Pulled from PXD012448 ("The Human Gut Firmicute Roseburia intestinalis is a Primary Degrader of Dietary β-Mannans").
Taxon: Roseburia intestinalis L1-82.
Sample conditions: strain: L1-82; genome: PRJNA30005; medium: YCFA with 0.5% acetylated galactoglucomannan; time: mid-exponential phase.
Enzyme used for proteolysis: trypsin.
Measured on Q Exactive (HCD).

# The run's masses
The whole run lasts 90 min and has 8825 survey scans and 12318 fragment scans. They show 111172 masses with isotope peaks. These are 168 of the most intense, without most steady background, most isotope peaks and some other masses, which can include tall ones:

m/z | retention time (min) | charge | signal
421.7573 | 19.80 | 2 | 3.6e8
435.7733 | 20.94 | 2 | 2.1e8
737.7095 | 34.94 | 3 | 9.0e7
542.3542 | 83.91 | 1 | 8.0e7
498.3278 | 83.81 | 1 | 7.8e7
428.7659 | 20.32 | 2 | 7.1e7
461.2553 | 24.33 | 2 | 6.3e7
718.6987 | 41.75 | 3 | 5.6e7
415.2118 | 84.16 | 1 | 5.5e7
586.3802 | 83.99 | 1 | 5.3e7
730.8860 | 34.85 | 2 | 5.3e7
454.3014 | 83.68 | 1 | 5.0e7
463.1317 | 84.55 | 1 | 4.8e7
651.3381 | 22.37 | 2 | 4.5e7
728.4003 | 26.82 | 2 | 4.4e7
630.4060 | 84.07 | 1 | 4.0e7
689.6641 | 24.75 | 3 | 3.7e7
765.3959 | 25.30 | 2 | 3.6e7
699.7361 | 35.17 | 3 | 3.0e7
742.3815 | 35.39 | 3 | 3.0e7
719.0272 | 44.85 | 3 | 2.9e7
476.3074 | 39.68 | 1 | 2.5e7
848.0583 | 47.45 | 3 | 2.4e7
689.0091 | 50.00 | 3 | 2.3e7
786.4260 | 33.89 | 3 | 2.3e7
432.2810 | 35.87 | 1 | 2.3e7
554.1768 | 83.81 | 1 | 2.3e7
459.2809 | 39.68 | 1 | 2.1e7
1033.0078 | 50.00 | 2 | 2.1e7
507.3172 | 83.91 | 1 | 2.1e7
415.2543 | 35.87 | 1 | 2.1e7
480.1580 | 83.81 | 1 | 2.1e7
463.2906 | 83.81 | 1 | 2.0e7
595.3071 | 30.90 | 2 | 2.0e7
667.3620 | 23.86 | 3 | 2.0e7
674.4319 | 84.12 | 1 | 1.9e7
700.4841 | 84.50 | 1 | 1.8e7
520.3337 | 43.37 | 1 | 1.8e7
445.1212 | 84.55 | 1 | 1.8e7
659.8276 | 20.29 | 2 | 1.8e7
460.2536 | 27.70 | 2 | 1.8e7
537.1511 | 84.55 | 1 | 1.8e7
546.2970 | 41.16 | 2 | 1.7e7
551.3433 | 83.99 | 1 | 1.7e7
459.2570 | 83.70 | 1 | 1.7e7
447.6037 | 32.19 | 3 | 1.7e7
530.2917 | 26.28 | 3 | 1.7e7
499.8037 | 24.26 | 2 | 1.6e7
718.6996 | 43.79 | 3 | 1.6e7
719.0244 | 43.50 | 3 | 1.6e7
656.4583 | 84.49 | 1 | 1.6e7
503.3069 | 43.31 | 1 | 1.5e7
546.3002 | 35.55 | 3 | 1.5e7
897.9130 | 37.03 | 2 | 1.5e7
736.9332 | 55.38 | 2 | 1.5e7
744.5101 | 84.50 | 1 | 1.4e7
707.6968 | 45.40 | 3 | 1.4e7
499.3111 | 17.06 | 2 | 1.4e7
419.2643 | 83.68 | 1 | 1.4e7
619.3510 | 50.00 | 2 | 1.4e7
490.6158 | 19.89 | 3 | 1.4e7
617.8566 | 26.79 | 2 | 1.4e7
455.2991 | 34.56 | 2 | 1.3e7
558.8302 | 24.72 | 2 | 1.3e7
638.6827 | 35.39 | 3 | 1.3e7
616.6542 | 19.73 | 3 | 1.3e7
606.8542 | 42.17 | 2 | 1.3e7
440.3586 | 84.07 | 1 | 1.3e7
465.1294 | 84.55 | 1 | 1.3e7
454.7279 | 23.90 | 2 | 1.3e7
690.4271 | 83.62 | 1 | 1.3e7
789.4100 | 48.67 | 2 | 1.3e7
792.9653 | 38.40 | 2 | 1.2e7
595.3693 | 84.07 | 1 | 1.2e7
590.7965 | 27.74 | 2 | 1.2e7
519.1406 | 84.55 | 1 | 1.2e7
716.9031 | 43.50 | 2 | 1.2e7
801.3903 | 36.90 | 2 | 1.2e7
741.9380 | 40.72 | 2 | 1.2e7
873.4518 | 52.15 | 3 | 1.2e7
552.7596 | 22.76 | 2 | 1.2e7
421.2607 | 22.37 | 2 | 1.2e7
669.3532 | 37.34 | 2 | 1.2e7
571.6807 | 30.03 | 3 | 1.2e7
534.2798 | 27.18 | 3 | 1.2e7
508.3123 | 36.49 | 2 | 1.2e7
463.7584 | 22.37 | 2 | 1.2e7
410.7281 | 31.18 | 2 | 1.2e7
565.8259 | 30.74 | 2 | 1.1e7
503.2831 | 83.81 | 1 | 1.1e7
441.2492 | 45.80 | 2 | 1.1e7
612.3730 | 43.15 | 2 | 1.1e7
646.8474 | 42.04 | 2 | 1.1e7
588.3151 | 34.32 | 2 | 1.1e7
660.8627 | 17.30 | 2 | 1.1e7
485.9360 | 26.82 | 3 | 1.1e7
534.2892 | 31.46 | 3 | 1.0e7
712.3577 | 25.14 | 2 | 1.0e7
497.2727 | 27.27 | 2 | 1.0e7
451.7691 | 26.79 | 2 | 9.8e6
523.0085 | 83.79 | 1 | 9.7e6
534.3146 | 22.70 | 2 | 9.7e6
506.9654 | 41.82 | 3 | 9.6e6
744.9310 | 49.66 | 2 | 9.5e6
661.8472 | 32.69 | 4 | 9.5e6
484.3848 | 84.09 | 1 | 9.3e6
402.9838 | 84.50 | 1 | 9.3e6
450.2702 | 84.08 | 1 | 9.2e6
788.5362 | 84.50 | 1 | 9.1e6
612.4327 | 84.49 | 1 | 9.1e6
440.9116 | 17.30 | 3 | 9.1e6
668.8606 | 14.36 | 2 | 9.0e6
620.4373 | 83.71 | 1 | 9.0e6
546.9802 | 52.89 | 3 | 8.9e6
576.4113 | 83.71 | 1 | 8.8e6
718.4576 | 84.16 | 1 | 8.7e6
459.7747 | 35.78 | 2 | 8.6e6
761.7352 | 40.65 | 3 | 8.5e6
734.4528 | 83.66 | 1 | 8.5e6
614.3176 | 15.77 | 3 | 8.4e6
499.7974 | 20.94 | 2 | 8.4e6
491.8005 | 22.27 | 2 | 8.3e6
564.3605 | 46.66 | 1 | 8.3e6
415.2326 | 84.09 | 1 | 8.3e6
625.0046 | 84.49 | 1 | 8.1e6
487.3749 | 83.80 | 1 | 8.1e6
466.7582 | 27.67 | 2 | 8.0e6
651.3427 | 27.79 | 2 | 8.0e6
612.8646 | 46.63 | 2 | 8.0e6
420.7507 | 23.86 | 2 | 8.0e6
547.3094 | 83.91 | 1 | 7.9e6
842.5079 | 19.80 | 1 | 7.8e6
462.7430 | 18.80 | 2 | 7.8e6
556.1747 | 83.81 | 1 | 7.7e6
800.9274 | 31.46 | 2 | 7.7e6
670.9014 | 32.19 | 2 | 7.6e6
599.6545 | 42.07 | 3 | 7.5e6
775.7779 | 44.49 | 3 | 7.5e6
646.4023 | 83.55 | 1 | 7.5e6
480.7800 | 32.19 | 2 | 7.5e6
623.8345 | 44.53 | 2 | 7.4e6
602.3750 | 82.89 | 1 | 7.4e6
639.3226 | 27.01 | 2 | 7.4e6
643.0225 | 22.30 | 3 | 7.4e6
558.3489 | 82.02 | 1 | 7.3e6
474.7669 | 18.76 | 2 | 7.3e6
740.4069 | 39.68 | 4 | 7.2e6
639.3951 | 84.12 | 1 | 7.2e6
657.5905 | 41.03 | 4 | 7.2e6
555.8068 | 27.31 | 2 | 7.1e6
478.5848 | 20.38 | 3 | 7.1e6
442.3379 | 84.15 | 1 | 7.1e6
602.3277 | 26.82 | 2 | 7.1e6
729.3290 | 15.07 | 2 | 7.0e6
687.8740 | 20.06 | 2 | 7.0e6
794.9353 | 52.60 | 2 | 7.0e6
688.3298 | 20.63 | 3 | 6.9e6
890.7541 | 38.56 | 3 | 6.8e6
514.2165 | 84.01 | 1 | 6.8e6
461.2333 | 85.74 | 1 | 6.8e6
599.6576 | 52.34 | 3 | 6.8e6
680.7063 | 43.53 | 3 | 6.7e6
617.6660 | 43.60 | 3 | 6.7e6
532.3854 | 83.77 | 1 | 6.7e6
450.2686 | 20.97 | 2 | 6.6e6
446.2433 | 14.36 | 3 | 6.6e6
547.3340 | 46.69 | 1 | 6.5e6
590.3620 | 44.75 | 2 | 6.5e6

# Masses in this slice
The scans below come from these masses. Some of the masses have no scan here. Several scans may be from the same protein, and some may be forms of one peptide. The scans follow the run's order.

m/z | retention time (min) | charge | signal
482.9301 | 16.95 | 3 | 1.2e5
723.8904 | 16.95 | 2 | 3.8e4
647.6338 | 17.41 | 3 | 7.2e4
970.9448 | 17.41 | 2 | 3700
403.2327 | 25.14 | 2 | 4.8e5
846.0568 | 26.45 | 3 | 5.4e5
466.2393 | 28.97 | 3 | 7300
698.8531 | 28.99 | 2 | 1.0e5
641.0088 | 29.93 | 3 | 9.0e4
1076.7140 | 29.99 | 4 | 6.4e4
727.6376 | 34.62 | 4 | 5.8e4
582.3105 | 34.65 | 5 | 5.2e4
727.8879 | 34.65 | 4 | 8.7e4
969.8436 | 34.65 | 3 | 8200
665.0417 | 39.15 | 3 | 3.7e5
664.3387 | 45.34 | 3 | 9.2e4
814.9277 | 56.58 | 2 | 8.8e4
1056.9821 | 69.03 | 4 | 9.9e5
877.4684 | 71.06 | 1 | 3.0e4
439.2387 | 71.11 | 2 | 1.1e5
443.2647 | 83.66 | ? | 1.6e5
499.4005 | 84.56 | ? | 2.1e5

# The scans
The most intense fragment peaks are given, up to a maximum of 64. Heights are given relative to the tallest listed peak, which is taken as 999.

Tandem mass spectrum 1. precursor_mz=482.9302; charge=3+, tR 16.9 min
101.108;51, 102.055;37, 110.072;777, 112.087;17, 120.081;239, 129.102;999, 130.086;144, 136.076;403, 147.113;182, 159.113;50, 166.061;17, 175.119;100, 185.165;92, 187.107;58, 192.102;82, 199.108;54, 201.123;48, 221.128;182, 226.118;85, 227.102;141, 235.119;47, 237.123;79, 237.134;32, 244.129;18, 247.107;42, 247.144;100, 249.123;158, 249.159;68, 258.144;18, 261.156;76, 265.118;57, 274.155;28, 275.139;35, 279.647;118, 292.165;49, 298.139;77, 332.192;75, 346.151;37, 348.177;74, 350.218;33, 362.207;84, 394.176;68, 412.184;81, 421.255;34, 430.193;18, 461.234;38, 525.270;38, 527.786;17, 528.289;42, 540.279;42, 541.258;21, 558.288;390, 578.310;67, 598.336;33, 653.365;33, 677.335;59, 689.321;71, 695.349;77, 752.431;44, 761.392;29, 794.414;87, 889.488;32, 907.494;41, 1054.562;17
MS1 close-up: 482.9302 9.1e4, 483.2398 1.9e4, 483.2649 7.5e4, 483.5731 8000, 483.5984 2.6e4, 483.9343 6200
Leading candidate: KYTFLVHPEANK (confidence 99%)
From: Large ribosomal subunit protein uL23 (rplW, C7GD03)
Peak labels: 101.108 -> a1+, 102.055 -> immonium E, 110.072 -> immonium H, 120.081 -> immonium F, 129.102 -> y1-H2O+, 130.086 -> y1-NH3+, 136.076 -> immonium Y, 147.113 -> y1+, 199.108 -> internal PE-CO, 221.128 -> internal TF-CO, 227.102 -> internal PE, 235.119 -> internal HP, 237.123 -> internal YT-CO, 237.134 -> internal VH, 244.129 -> y2-NH3+, 247.107 -> internal YT-H2O, 249.123 -> internal TF, 261.156 -> y2+, 265.118 -> internal YT, 274.155 -> b2-H2O+, 275.139 -> b2-NH3+, 279.647 -> y5++, 292.165 -> b2+, 298.139 -> internal PEA, 332.192 -> y3+, 348.177 -> y6++, 350.218 -> internal LVH, 362.207 -> internal TFL, 394.176 -> internal YTF-H2O, 412.184 -> internal YTF, 461.234 -> y4+, 525.270 -> internal YTFL, 527.786 -> y9++, 540.279 -> b4+, 541.258 -> y5-NH3+, 558.288 -> y5+, 578.310 -> y10++, 653.365 -> b5+, 677.335 -> y6-H2O+, 695.349 -> y6+, 752.431 -> b6+, 794.414 -> y7+, 889.488 -> b7+, 907.494 -> y8+, 1054.562 -> y9+

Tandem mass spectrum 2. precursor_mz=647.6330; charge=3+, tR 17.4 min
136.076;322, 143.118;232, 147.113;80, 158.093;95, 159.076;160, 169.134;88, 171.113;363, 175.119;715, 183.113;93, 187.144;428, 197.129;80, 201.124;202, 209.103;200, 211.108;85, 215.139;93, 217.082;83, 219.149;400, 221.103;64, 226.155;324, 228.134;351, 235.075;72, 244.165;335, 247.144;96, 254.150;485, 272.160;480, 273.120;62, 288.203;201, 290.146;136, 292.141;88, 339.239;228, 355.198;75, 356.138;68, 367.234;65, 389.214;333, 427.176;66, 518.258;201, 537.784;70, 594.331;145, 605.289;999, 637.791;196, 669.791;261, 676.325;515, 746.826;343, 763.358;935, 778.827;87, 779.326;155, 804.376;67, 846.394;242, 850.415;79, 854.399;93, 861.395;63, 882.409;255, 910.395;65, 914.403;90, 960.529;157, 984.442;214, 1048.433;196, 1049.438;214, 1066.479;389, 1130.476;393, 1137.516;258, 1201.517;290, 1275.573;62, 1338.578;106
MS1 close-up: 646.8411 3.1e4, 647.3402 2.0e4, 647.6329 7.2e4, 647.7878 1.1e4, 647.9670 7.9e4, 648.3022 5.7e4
Leading candidate: LGTLAM[Oxidation]HAGYM[Oxidation]SASEVDR (confidence 99%)
From: Chemotaxis phosphatase CheX-like domain-containing protein (RIL182_02084, C7GDG5)
Peak labels: 136.076 -> immonium Y, 143.118 -> a2+, 158.093 -> y1-NH3+, 159.076 -> internal GT, 171.113 -> b2+, 175.119 -> y1+, 187.144 -> internal TL-CO, 197.129 -> internal TL-H2O, 209.103 -> internal HA, 215.139 -> internal TL, 217.082 -> internal SE, 235.075 -> internal M[Oxidation]S, 244.165 -> a3+, 254.150 -> b3-H2O+, 272.160 -> b3+, 273.120 -> y2-NH3+, 290.146 -> y2+, 356.138 -> internal AM[Oxidation]H, 367.234 -> b4-H2O+, 389.214 -> y3+, 427.176 -> internal AM[Oxidation]HA, 518.258 -> y4+, 605.289 -> y5+, 637.791 -> y12-CH4SO++, 669.791 -> y12++, 676.325 -> y6+, 746.826 -> y14-CH4SO++, 763.358 -> y7+, 778.827 -> y14++, 779.326 -> y14++ isotope, 846.394 -> y8-CH4SO+, 882.409 -> y17-CH4SO++, 910.395 -> y8+, 914.403 -> y17++, 1066.479 -> y10-CH4SO+, 1130.476 -> y10+, 1137.516 -> y11-CH4SO+, 1201.517 -> y11+, 1338.578 -> y12+

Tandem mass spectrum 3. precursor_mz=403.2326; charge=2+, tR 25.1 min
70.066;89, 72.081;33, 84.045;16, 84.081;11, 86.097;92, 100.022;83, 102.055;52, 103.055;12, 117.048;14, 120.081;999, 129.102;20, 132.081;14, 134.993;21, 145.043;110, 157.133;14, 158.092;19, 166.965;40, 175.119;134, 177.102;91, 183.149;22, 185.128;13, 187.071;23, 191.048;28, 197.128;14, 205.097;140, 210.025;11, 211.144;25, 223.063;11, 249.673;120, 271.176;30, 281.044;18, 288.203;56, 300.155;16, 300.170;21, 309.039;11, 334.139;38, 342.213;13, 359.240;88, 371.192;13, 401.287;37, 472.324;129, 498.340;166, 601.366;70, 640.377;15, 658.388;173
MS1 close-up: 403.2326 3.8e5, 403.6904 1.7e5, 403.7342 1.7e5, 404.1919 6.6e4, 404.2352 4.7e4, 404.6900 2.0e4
Leading candidate: FGELAIR (confidence 99%)
From: Chemotaxis phosphatase CheX-like domain-containing protein (RIL182_02084, C7GDG5)
Peak labels: 84.045 -> immonium E-H2O, 86.097 -> immonium L/I, 102.055 -> immonium E, 120.081 -> immonium F, 157.133 -> internal LA-CO, 158.092 -> y1-NH3+, 175.119 -> y1+, 177.102 -> a2+, 185.128 -> internal LA, 187.071 -> internal GE, 205.097 -> b2+, 271.176 -> y2-NH3+, 288.203 -> y2+, 300.155 -> internal GEL, 334.139 -> b3+, 342.213 -> y3-NH3+, 359.240 -> y3+, 371.192 -> internal GELA, 472.324 -> y4+, 601.366 -> y5+, 640.377 -> y6-H2O+, 658.388 -> y6+

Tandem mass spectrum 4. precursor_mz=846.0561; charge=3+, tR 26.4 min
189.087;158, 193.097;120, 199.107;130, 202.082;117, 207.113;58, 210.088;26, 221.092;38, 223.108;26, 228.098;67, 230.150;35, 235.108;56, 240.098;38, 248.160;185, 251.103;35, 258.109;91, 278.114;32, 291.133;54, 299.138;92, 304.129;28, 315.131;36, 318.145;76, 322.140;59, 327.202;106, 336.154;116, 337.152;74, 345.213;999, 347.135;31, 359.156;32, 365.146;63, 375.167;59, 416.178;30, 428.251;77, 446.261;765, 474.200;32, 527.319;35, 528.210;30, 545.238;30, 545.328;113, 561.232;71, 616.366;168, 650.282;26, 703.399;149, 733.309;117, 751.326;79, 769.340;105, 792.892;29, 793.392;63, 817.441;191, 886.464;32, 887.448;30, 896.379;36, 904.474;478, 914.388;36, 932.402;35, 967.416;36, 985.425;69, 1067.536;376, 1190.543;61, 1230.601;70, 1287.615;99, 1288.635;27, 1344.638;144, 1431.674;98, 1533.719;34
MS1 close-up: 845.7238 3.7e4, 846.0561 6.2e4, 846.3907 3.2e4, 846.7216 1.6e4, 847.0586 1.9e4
Leading candidate: unassigned

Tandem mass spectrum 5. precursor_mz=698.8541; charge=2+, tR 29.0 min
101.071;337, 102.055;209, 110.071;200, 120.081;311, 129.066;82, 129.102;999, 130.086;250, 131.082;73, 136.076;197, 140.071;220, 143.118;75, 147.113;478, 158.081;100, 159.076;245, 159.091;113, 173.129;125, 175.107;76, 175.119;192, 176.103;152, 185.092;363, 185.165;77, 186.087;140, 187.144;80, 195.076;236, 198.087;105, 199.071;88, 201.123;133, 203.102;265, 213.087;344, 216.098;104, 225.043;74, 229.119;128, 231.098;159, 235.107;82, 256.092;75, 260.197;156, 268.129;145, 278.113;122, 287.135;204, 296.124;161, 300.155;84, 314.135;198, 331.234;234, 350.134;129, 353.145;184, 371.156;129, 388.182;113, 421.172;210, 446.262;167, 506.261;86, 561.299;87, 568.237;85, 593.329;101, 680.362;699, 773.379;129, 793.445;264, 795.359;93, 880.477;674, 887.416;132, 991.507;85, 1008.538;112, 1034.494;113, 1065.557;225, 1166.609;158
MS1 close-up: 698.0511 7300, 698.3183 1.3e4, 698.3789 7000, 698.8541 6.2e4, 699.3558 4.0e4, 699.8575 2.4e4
Leading candidate: ETTGQSISFDAIK (confidence 99%)
From: DNA-directed RNA polymerase subunit beta' (rpoC, C7GG92)
Peak labels: 101.071 -> immonium Q, 102.055 -> a1+, 120.081 -> immonium F, 129.102 -> y1-H2O+, 130.086 -> y1-NH3+, 131.082 -> internal TG-CO, 147.113 -> y1+, 159.076 -> internal TG, 173.129 -> internal SI-CO, 186.087 -> internal GQ, 198.087 -> internal QS-H2O, 201.123 -> internal SI, 203.102 -> a2+, 213.087 -> b2-H2O+, 216.098 -> internal QS, 231.098 -> b2+, 235.107 -> internal SF, 260.197 -> y2+, 287.135 -> internal TGQ, 300.155 -> internal DAI, 314.135 -> b3-H2O+, 331.234 -> y3+, 350.134 -> internal SFD, 371.156 -> b4-H2O+, 388.182 -> internal TTGQ, 421.172 -> internal SFDA, 446.262 -> y4+, 593.329 -> y5+, 680.362 -> y6+, 793.445 -> y7+, 880.477 -> y8+, 991.507 -> y9-NH3+, 1008.538 -> y9+, 1065.557 -> y10+, 1166.609 -> y11+

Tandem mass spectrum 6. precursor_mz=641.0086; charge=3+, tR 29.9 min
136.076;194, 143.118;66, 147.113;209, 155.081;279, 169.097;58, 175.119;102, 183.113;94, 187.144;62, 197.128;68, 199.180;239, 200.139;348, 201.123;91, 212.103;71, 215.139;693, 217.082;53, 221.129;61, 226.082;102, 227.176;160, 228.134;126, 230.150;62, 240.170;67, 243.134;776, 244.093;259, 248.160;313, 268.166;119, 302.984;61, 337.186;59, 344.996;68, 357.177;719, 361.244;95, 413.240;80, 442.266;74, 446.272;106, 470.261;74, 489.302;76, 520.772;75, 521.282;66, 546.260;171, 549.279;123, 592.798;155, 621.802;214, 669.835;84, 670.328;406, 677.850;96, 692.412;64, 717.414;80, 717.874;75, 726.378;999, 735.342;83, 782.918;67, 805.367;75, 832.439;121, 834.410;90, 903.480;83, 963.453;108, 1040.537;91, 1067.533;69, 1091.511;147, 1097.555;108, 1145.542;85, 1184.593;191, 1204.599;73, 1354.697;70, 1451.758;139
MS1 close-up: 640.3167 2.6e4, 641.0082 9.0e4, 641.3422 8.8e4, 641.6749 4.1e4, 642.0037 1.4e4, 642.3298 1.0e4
Leading candidate: IENLPGISGHADVEQLTK (confidence 99%)
From: Metallo-beta-lactamase domain protein (RIL182_01659, C7G7W6)
Peak labels: 147.113 -> y1+, 155.081 -> internal PG, 183.113 -> internal IS-H2O, 200.139 -> internal NL-CO, 201.123 -> internal IS, 215.139 -> a2+, 226.082 -> internal EN-H2O, 228.134 -> internal NL, 230.150 -> y2-H2O+, 243.134 -> b2+, 244.093 -> internal EN, 248.160 -> y2+, 268.166 -> internal LPG, 357.177 -> b3+, 361.244 -> y3+, 442.266 -> a4+, 470.261 -> b4+, 489.302 -> y4+, 520.772 -> y9++, 549.279 -> y10++, 592.798 -> y11++, 677.850 -> y13++, 717.414 -> y6+, 726.378 -> y14++, 782.918 -> y15++, 832.439 -> y7+, 903.480 -> y8+, 1040.537 -> y9+, 1097.555 -> y10+, 1184.593 -> y11+, 1204.599 -> b12+, 1354.697 -> y13+, 1451.758 -> y14+

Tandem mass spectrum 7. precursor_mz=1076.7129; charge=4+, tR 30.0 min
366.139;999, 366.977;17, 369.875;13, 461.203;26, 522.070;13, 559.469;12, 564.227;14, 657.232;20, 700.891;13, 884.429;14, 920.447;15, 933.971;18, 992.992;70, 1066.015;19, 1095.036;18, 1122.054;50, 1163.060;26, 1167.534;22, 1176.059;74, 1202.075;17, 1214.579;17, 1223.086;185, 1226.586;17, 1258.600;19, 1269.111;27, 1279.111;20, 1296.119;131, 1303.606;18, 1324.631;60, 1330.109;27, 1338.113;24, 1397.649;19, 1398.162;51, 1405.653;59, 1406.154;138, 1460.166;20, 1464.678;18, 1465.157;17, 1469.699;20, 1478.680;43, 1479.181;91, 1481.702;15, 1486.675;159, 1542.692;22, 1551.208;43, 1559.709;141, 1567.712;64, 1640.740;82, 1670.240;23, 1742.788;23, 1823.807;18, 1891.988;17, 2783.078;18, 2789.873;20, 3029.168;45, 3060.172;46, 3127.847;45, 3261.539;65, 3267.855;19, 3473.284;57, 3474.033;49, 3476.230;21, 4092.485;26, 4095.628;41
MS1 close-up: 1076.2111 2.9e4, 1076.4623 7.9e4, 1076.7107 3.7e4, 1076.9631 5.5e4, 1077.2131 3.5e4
Leading candidate: none found

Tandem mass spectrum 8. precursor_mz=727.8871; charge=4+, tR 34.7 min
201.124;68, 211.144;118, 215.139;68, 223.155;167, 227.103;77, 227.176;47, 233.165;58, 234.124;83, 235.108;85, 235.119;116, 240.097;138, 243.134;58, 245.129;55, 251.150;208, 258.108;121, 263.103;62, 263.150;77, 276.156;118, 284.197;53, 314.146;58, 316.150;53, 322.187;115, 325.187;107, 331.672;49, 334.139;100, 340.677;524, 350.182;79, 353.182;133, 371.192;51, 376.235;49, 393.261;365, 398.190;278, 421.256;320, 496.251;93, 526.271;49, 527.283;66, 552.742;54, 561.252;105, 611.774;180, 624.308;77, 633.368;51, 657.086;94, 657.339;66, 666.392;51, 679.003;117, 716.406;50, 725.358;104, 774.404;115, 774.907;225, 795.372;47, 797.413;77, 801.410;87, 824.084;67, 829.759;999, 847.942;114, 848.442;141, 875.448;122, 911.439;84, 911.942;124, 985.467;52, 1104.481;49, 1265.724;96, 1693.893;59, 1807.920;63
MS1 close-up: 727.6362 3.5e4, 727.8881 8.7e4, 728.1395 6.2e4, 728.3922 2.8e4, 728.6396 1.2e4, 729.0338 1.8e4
Leading candidate: VALHPLLEGRPFILETPNDDEGYRR at M+1 (confidence 90%)
From: Probable endonuclease 4 (nfo, C7GAJ4)
Peak labels: 211.144 -> internal PL, 215.139 -> internal LE-CO, 223.155 -> internal LH-CO, 227.176 -> internal LL, 235.119 -> internal HP, 243.134 -> internal LE, 245.129 -> internal PF, 251.150 -> internal LH, 276.156 -> y4++, 284.197 -> b3+, 322.187 -> internal ALH, 331.672 -> y5-H2O++, 340.677 -> y5++, 393.261 -> a4+, 398.190 -> y6++, 421.256 -> b4+, 552.742 -> y9-NH3++, 561.252 -> y9++, 611.774 -> y10++, 666.392 -> internal PLLEGR, 679.003 -> y17+++, 795.372 -> y6+, 797.413 -> y20+++, 829.759 -> y21+++, 875.448 -> y22+++, 911.439 -> y15++, 911.942 -> y15++ isotope

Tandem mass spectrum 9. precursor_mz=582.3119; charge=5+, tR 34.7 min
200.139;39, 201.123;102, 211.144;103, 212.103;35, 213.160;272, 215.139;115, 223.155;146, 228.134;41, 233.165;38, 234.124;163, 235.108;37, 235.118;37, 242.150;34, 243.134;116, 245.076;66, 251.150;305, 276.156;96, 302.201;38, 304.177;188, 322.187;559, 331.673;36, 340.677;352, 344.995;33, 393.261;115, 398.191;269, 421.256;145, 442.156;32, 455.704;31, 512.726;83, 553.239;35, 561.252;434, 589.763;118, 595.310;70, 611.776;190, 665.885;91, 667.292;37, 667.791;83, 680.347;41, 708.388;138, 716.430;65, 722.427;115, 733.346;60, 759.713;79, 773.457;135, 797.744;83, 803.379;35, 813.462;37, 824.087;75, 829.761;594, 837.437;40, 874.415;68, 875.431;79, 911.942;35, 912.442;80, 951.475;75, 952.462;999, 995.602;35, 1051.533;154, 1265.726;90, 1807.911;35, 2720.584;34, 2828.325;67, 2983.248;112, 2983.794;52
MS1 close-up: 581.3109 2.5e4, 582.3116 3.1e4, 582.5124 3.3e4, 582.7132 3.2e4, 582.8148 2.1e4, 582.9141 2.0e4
Leading candidate: VALHPLLEGRPFILETPNDDEGYRR (confidence 98%)
From: Probable endonuclease 4 (nfo, C7GAJ4)
Peak labels: 276.156 -> y4++, 322.187 -> internal ALH, 331.673 -> y5-H2O++, 340.677 -> y5++, 393.261 -> a4+, 398.191 -> y6++, 421.256 -> b4+, 442.156 -> internal PNDD, 455.704 -> y7++, 512.726 -> y8++, 561.252 -> y9++, 611.776 -> y10++, 665.885 -> b12++, 667.292 -> y11-H2O++, 680.347 -> y5+, 722.427 -> b13++, 759.713 -> y19+++, 829.761 -> y21+++

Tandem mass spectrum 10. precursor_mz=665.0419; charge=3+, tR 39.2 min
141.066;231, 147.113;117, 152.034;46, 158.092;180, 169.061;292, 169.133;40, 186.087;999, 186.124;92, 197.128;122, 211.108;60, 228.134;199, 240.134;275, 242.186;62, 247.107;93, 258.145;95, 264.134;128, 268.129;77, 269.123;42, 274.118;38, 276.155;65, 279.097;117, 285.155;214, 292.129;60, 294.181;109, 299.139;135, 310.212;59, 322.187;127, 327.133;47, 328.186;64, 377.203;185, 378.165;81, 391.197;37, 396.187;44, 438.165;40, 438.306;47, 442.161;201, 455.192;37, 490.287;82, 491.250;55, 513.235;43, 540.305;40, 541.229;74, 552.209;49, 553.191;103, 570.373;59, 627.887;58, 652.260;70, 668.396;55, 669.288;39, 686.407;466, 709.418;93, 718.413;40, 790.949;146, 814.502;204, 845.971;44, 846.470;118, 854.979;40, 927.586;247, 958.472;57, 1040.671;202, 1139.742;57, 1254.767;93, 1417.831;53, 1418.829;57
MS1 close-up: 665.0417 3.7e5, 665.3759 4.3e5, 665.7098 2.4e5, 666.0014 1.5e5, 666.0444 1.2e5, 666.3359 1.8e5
Leading candidate: ANVQYYDVILKPVITEK (confidence 99%)
From: Large ribosomal subunit protein uL23 (rplW, C7GD03)
Peak labels: 147.113 -> y1+, 158.092 -> a2+, 169.061 -> b2-NH3+, 169.133 -> internal PV-CO, 186.087 -> b2+, 197.128 -> internal PV, 228.134 -> internal VQ, 242.186 -> internal LK, 258.145 -> y2-H2O+, 264.134 -> internal QY-CO, 268.129 -> b3-NH3+, 276.155 -> y2+, 279.097 -> internal YD, 285.155 -> b3+, 292.129 -> internal QY, 299.139 -> internal YY-CO, 310.212 -> internal PVI, 327.133 -> internal YY, 328.186 -> internal DVI, 377.203 -> y3+, 378.165 -> internal YDV, 391.197 -> internal VQY, 396.187 -> b4-NH3+, 438.306 -> internal LKPV, 442.161 -> internal YYD, 455.192 -> internal QYY, 490.287 -> y4+, 491.250 -> internal YDVI, 540.305 -> internal PVITE, 541.229 -> internal YYDV, 570.373 -> y10++, 627.887 -> y11++, 668.396 -> y6-H2O+, 686.407 -> y6+, 709.418 -> y12++, 790.949 -> y13++, 814.502 -> y7+, 845.971 -> y14-H2O++, 846.470 -> y14-NH3++, 854.979 -> y14++, 927.586 -> y8+, 1040.671 -> y9+, 1139.742 -> y10+, 1254.767 -> y11+, 1417.831 -> y12+, 1418.829 -> y12+ isotope

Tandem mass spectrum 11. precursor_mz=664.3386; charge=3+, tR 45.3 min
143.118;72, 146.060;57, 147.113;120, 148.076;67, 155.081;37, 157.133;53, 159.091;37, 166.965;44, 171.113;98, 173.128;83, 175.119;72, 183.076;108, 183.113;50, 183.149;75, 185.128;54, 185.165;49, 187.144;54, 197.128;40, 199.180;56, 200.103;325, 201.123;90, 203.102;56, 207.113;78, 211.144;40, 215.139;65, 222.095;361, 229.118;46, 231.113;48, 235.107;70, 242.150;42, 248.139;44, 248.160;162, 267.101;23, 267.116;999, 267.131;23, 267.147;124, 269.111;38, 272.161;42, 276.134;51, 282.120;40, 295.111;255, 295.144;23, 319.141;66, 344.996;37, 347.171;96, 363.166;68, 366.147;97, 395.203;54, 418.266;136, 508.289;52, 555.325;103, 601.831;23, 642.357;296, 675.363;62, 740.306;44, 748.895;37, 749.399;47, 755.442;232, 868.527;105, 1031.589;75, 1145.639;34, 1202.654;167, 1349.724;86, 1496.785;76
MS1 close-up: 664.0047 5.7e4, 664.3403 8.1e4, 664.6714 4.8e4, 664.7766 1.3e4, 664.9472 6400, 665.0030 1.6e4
Leading candidate: MYAQFFGNYLLSHGITK at M+1 (confidence 99%)
From: Chemotaxis phosphatase CheX-like domain-containing protein (RIL182_02084, C7GDG5)
Peak labels: 143.118 -> internal GI-CO, 147.113 -> y1+, 171.113 -> internal GI, 187.144 -> internal IT-CO, 197.128 -> internal IT-H2O, 200.103 -> internal AQ, 201.123 -> y4-NH3++, 207.113 -> internal YA-CO, 215.139 -> internal IT, 235.107 -> internal YA, 248.139 -> internal QF-CO, 248.160 -> y2+, 267.116 -> a2+, 267.147 -> internal FF-CO, 272.161 -> internal GIT, 276.134 -> internal QF, 282.120 -> internal SHG, 295.111 -> b2+, 295.144 -> internal FF, 319.141 -> internal FGN, 347.171 -> internal AQF, 363.166 -> internal YAQ, 366.147 -> b3+, 395.203 -> internal LSHG, 418.266 -> y4+, 555.325 -> y5+, 601.831 -> y11++, 642.357 -> y6+, 675.363 -> y12++, 748.895 -> y13++, 749.399 -> y13++ isotope, 755.442 -> y7+, 868.527 -> y8+, 1031.589 -> y9+, 1145.639 -> y10+, 1202.654 -> y11+, 1349.724 -> y12+, 1496.785 -> y13+

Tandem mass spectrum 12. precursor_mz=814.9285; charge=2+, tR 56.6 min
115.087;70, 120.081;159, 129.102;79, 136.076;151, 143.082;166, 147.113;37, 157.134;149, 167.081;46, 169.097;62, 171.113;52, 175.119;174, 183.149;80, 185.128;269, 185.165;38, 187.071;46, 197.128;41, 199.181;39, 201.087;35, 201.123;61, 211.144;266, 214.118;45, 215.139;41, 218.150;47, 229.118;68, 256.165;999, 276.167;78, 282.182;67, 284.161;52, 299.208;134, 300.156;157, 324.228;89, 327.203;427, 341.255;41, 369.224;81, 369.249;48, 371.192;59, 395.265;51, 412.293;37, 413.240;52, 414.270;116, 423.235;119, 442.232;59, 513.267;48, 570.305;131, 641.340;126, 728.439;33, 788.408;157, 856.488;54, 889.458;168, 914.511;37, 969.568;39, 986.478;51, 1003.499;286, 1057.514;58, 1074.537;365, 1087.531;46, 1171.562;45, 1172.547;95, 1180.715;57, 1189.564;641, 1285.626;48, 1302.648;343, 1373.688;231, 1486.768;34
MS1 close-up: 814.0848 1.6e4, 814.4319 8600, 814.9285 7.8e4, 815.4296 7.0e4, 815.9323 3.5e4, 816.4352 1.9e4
Leading candidate: AALALDANTFAFFTR (confidence 99%)
From: Probable endonuclease 4 (nfo, C7GAJ4)
Peak labels: 115.087 -> a2+, 120.081 -> immonium F, 143.082 -> b2+, 157.134 -> internal AL-CO, 175.119 -> y1+, 185.128 -> internal AL, 187.071 -> internal DA, 201.123 -> internal LD-CO, 229.118 -> internal LD, 256.165 -> b3+, 276.167 -> y2+, 299.208 -> a4+, 300.156 -> internal ALD, 327.203 -> b4+, 369.249 -> internal ALAL, 371.192 -> internal ALDA, 413.240 -> internal LALD, 423.235 -> y3+, 570.305 -> y4+, 641.340 -> y5+, 788.408 -> y6+, 889.458 -> y7+, 986.478 -> y8-NH3+, 1003.499 -> y8+, 1057.514 -> y9-NH3+, 1074.537 -> y9+, 1171.562 -> y10-H2O+, 1172.547 -> y10-NH3+, 1189.564 -> y10+, 1285.626 -> y11-NH3+, 1302.648 -> y11+, 1373.688 -> y12+, 1486.768 -> y13+

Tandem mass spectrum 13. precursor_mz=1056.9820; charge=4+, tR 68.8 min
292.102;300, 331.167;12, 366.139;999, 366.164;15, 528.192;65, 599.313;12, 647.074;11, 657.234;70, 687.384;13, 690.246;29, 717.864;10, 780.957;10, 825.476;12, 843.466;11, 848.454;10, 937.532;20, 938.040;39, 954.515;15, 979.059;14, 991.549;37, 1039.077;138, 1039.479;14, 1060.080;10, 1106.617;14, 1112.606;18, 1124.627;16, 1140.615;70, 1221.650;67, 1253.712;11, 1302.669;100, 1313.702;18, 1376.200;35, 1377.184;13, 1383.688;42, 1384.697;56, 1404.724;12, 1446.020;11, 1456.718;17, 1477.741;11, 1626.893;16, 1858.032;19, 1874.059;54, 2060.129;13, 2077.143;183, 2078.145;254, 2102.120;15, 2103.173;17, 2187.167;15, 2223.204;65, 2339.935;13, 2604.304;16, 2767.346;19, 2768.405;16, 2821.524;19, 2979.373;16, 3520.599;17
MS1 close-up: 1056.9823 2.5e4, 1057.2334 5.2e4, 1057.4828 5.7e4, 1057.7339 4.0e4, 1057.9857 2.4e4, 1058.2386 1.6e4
Leading candidate: unidentified

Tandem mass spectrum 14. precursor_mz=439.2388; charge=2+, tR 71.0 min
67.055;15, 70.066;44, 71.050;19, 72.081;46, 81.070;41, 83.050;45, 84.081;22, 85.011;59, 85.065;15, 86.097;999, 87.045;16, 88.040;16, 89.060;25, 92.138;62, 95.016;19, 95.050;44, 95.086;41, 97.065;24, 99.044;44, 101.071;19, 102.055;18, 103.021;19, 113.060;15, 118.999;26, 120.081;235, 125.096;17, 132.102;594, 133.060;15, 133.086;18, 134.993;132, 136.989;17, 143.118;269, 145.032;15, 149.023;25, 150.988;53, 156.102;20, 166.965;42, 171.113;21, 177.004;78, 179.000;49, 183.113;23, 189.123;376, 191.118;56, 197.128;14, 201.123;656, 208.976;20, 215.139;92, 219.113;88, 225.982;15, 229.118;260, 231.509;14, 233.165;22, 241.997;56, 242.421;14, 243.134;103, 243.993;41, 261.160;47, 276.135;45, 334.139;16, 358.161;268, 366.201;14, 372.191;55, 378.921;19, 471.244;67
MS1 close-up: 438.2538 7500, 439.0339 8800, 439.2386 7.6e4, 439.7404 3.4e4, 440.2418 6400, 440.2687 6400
Leading candidate: DIEIFAGL (confidence 95%)
From: Large ribosomal subunit protein uL23 (rplW, C7GD03)
Peak labels: 86.097 -> immonium L/I, 88.040 -> a1+, 102.055 -> immonium E, 120.081 -> immonium F, 132.102 -> y1+, 171.113 -> y2-H2O+, 189.123 -> y2+, 191.118 -> internal FA-CO, 201.123 -> a2+, 215.139 -> internal IE-CO, 219.113 -> internal FA, 229.118 -> b2+, 233.165 -> internal IF-CO, 243.134 -> internal IE, 261.160 -> internal IF, 276.135 -> internal FAG, 358.161 -> b3+, 471.244 -> b4+

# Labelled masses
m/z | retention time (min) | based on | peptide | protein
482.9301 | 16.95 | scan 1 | KYTFLVHPEANK | rplW
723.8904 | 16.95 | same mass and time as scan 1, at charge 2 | KYTFLVHPEANK | rplW
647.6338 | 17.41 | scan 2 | LGTLAM[Oxidation]HAGYM[Oxidation]SASEVDR | Chemotaxis phosphatase CheX-like domain-containing protein (C7GDG5)
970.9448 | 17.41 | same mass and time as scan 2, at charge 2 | LGTLAM[Oxidation]HAGYM[Oxidation]SASEVDR | Chemotaxis phosphatase CheX-like domain-containing protein (C7GDG5)
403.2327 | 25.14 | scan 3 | FGELAIR | Chemotaxis phosphatase CheX-like domain-containing protein (C7GDG5)
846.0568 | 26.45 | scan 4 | no label | -
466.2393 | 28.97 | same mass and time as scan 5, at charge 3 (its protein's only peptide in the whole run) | ETTGQSISFDAIK | rpoC (rests on one peptide)
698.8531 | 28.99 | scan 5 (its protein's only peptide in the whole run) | ETTGQSISFDAIK | rpoC (rests on one peptide)
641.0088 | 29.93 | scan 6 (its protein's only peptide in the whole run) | IENLPGISGHADVEQLTK | Metallo-beta-lactamase domain protein (C7G7W6) (rests on one peptide)
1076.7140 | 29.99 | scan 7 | no label | -
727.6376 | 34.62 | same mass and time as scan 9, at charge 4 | VALHPLLEGRPFILETPNDDEGYRR | nfo
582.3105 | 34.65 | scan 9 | VALHPLLEGRPFILETPNDDEGYRR | nfo
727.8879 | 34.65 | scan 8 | VALHPLLEGRPFILETPNDDEGYRR at M+1 | nfo
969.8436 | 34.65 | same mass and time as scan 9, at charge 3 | VALHPLLEGRPFILETPNDDEGYRR | nfo
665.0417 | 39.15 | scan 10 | ANVQYYDVILKPVITEK | rplW
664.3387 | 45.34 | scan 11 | MYAQFFGNYLLSHGITK at M+1 | Chemotaxis phosphatase CheX-like domain-containing protein (C7GDG5)
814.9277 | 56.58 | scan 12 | AALALDANTFAFFTR | nfo
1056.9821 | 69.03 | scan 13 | no label | -
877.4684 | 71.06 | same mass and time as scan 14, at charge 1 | DIEIFAGL | rplW
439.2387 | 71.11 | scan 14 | DIEIFAGL | rplW
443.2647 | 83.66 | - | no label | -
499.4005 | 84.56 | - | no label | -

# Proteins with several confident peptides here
- Scans 1, 10 and 14: 3 peptides of Large ribosomal subunit protein uL23 (rplW, C7GD03). These scans cover residues 2-18, 27-38 and 92-99 of its 99 residues.
- Scans 2, 3 and 11: 3 peptides of Chemotaxis phosphatase CheX-like domain-containing protein (RIL182_02084, C7GDG5). These scans cover residues 1-17, 34-51 and 63-69 of its 297 residues.
- Scans 8, 9 and 12: 2 peptides of Probable endonuclease 4 (nfo, C7GAJ4). These scans cover residues 23-37 and 245-269 of its 279 residues.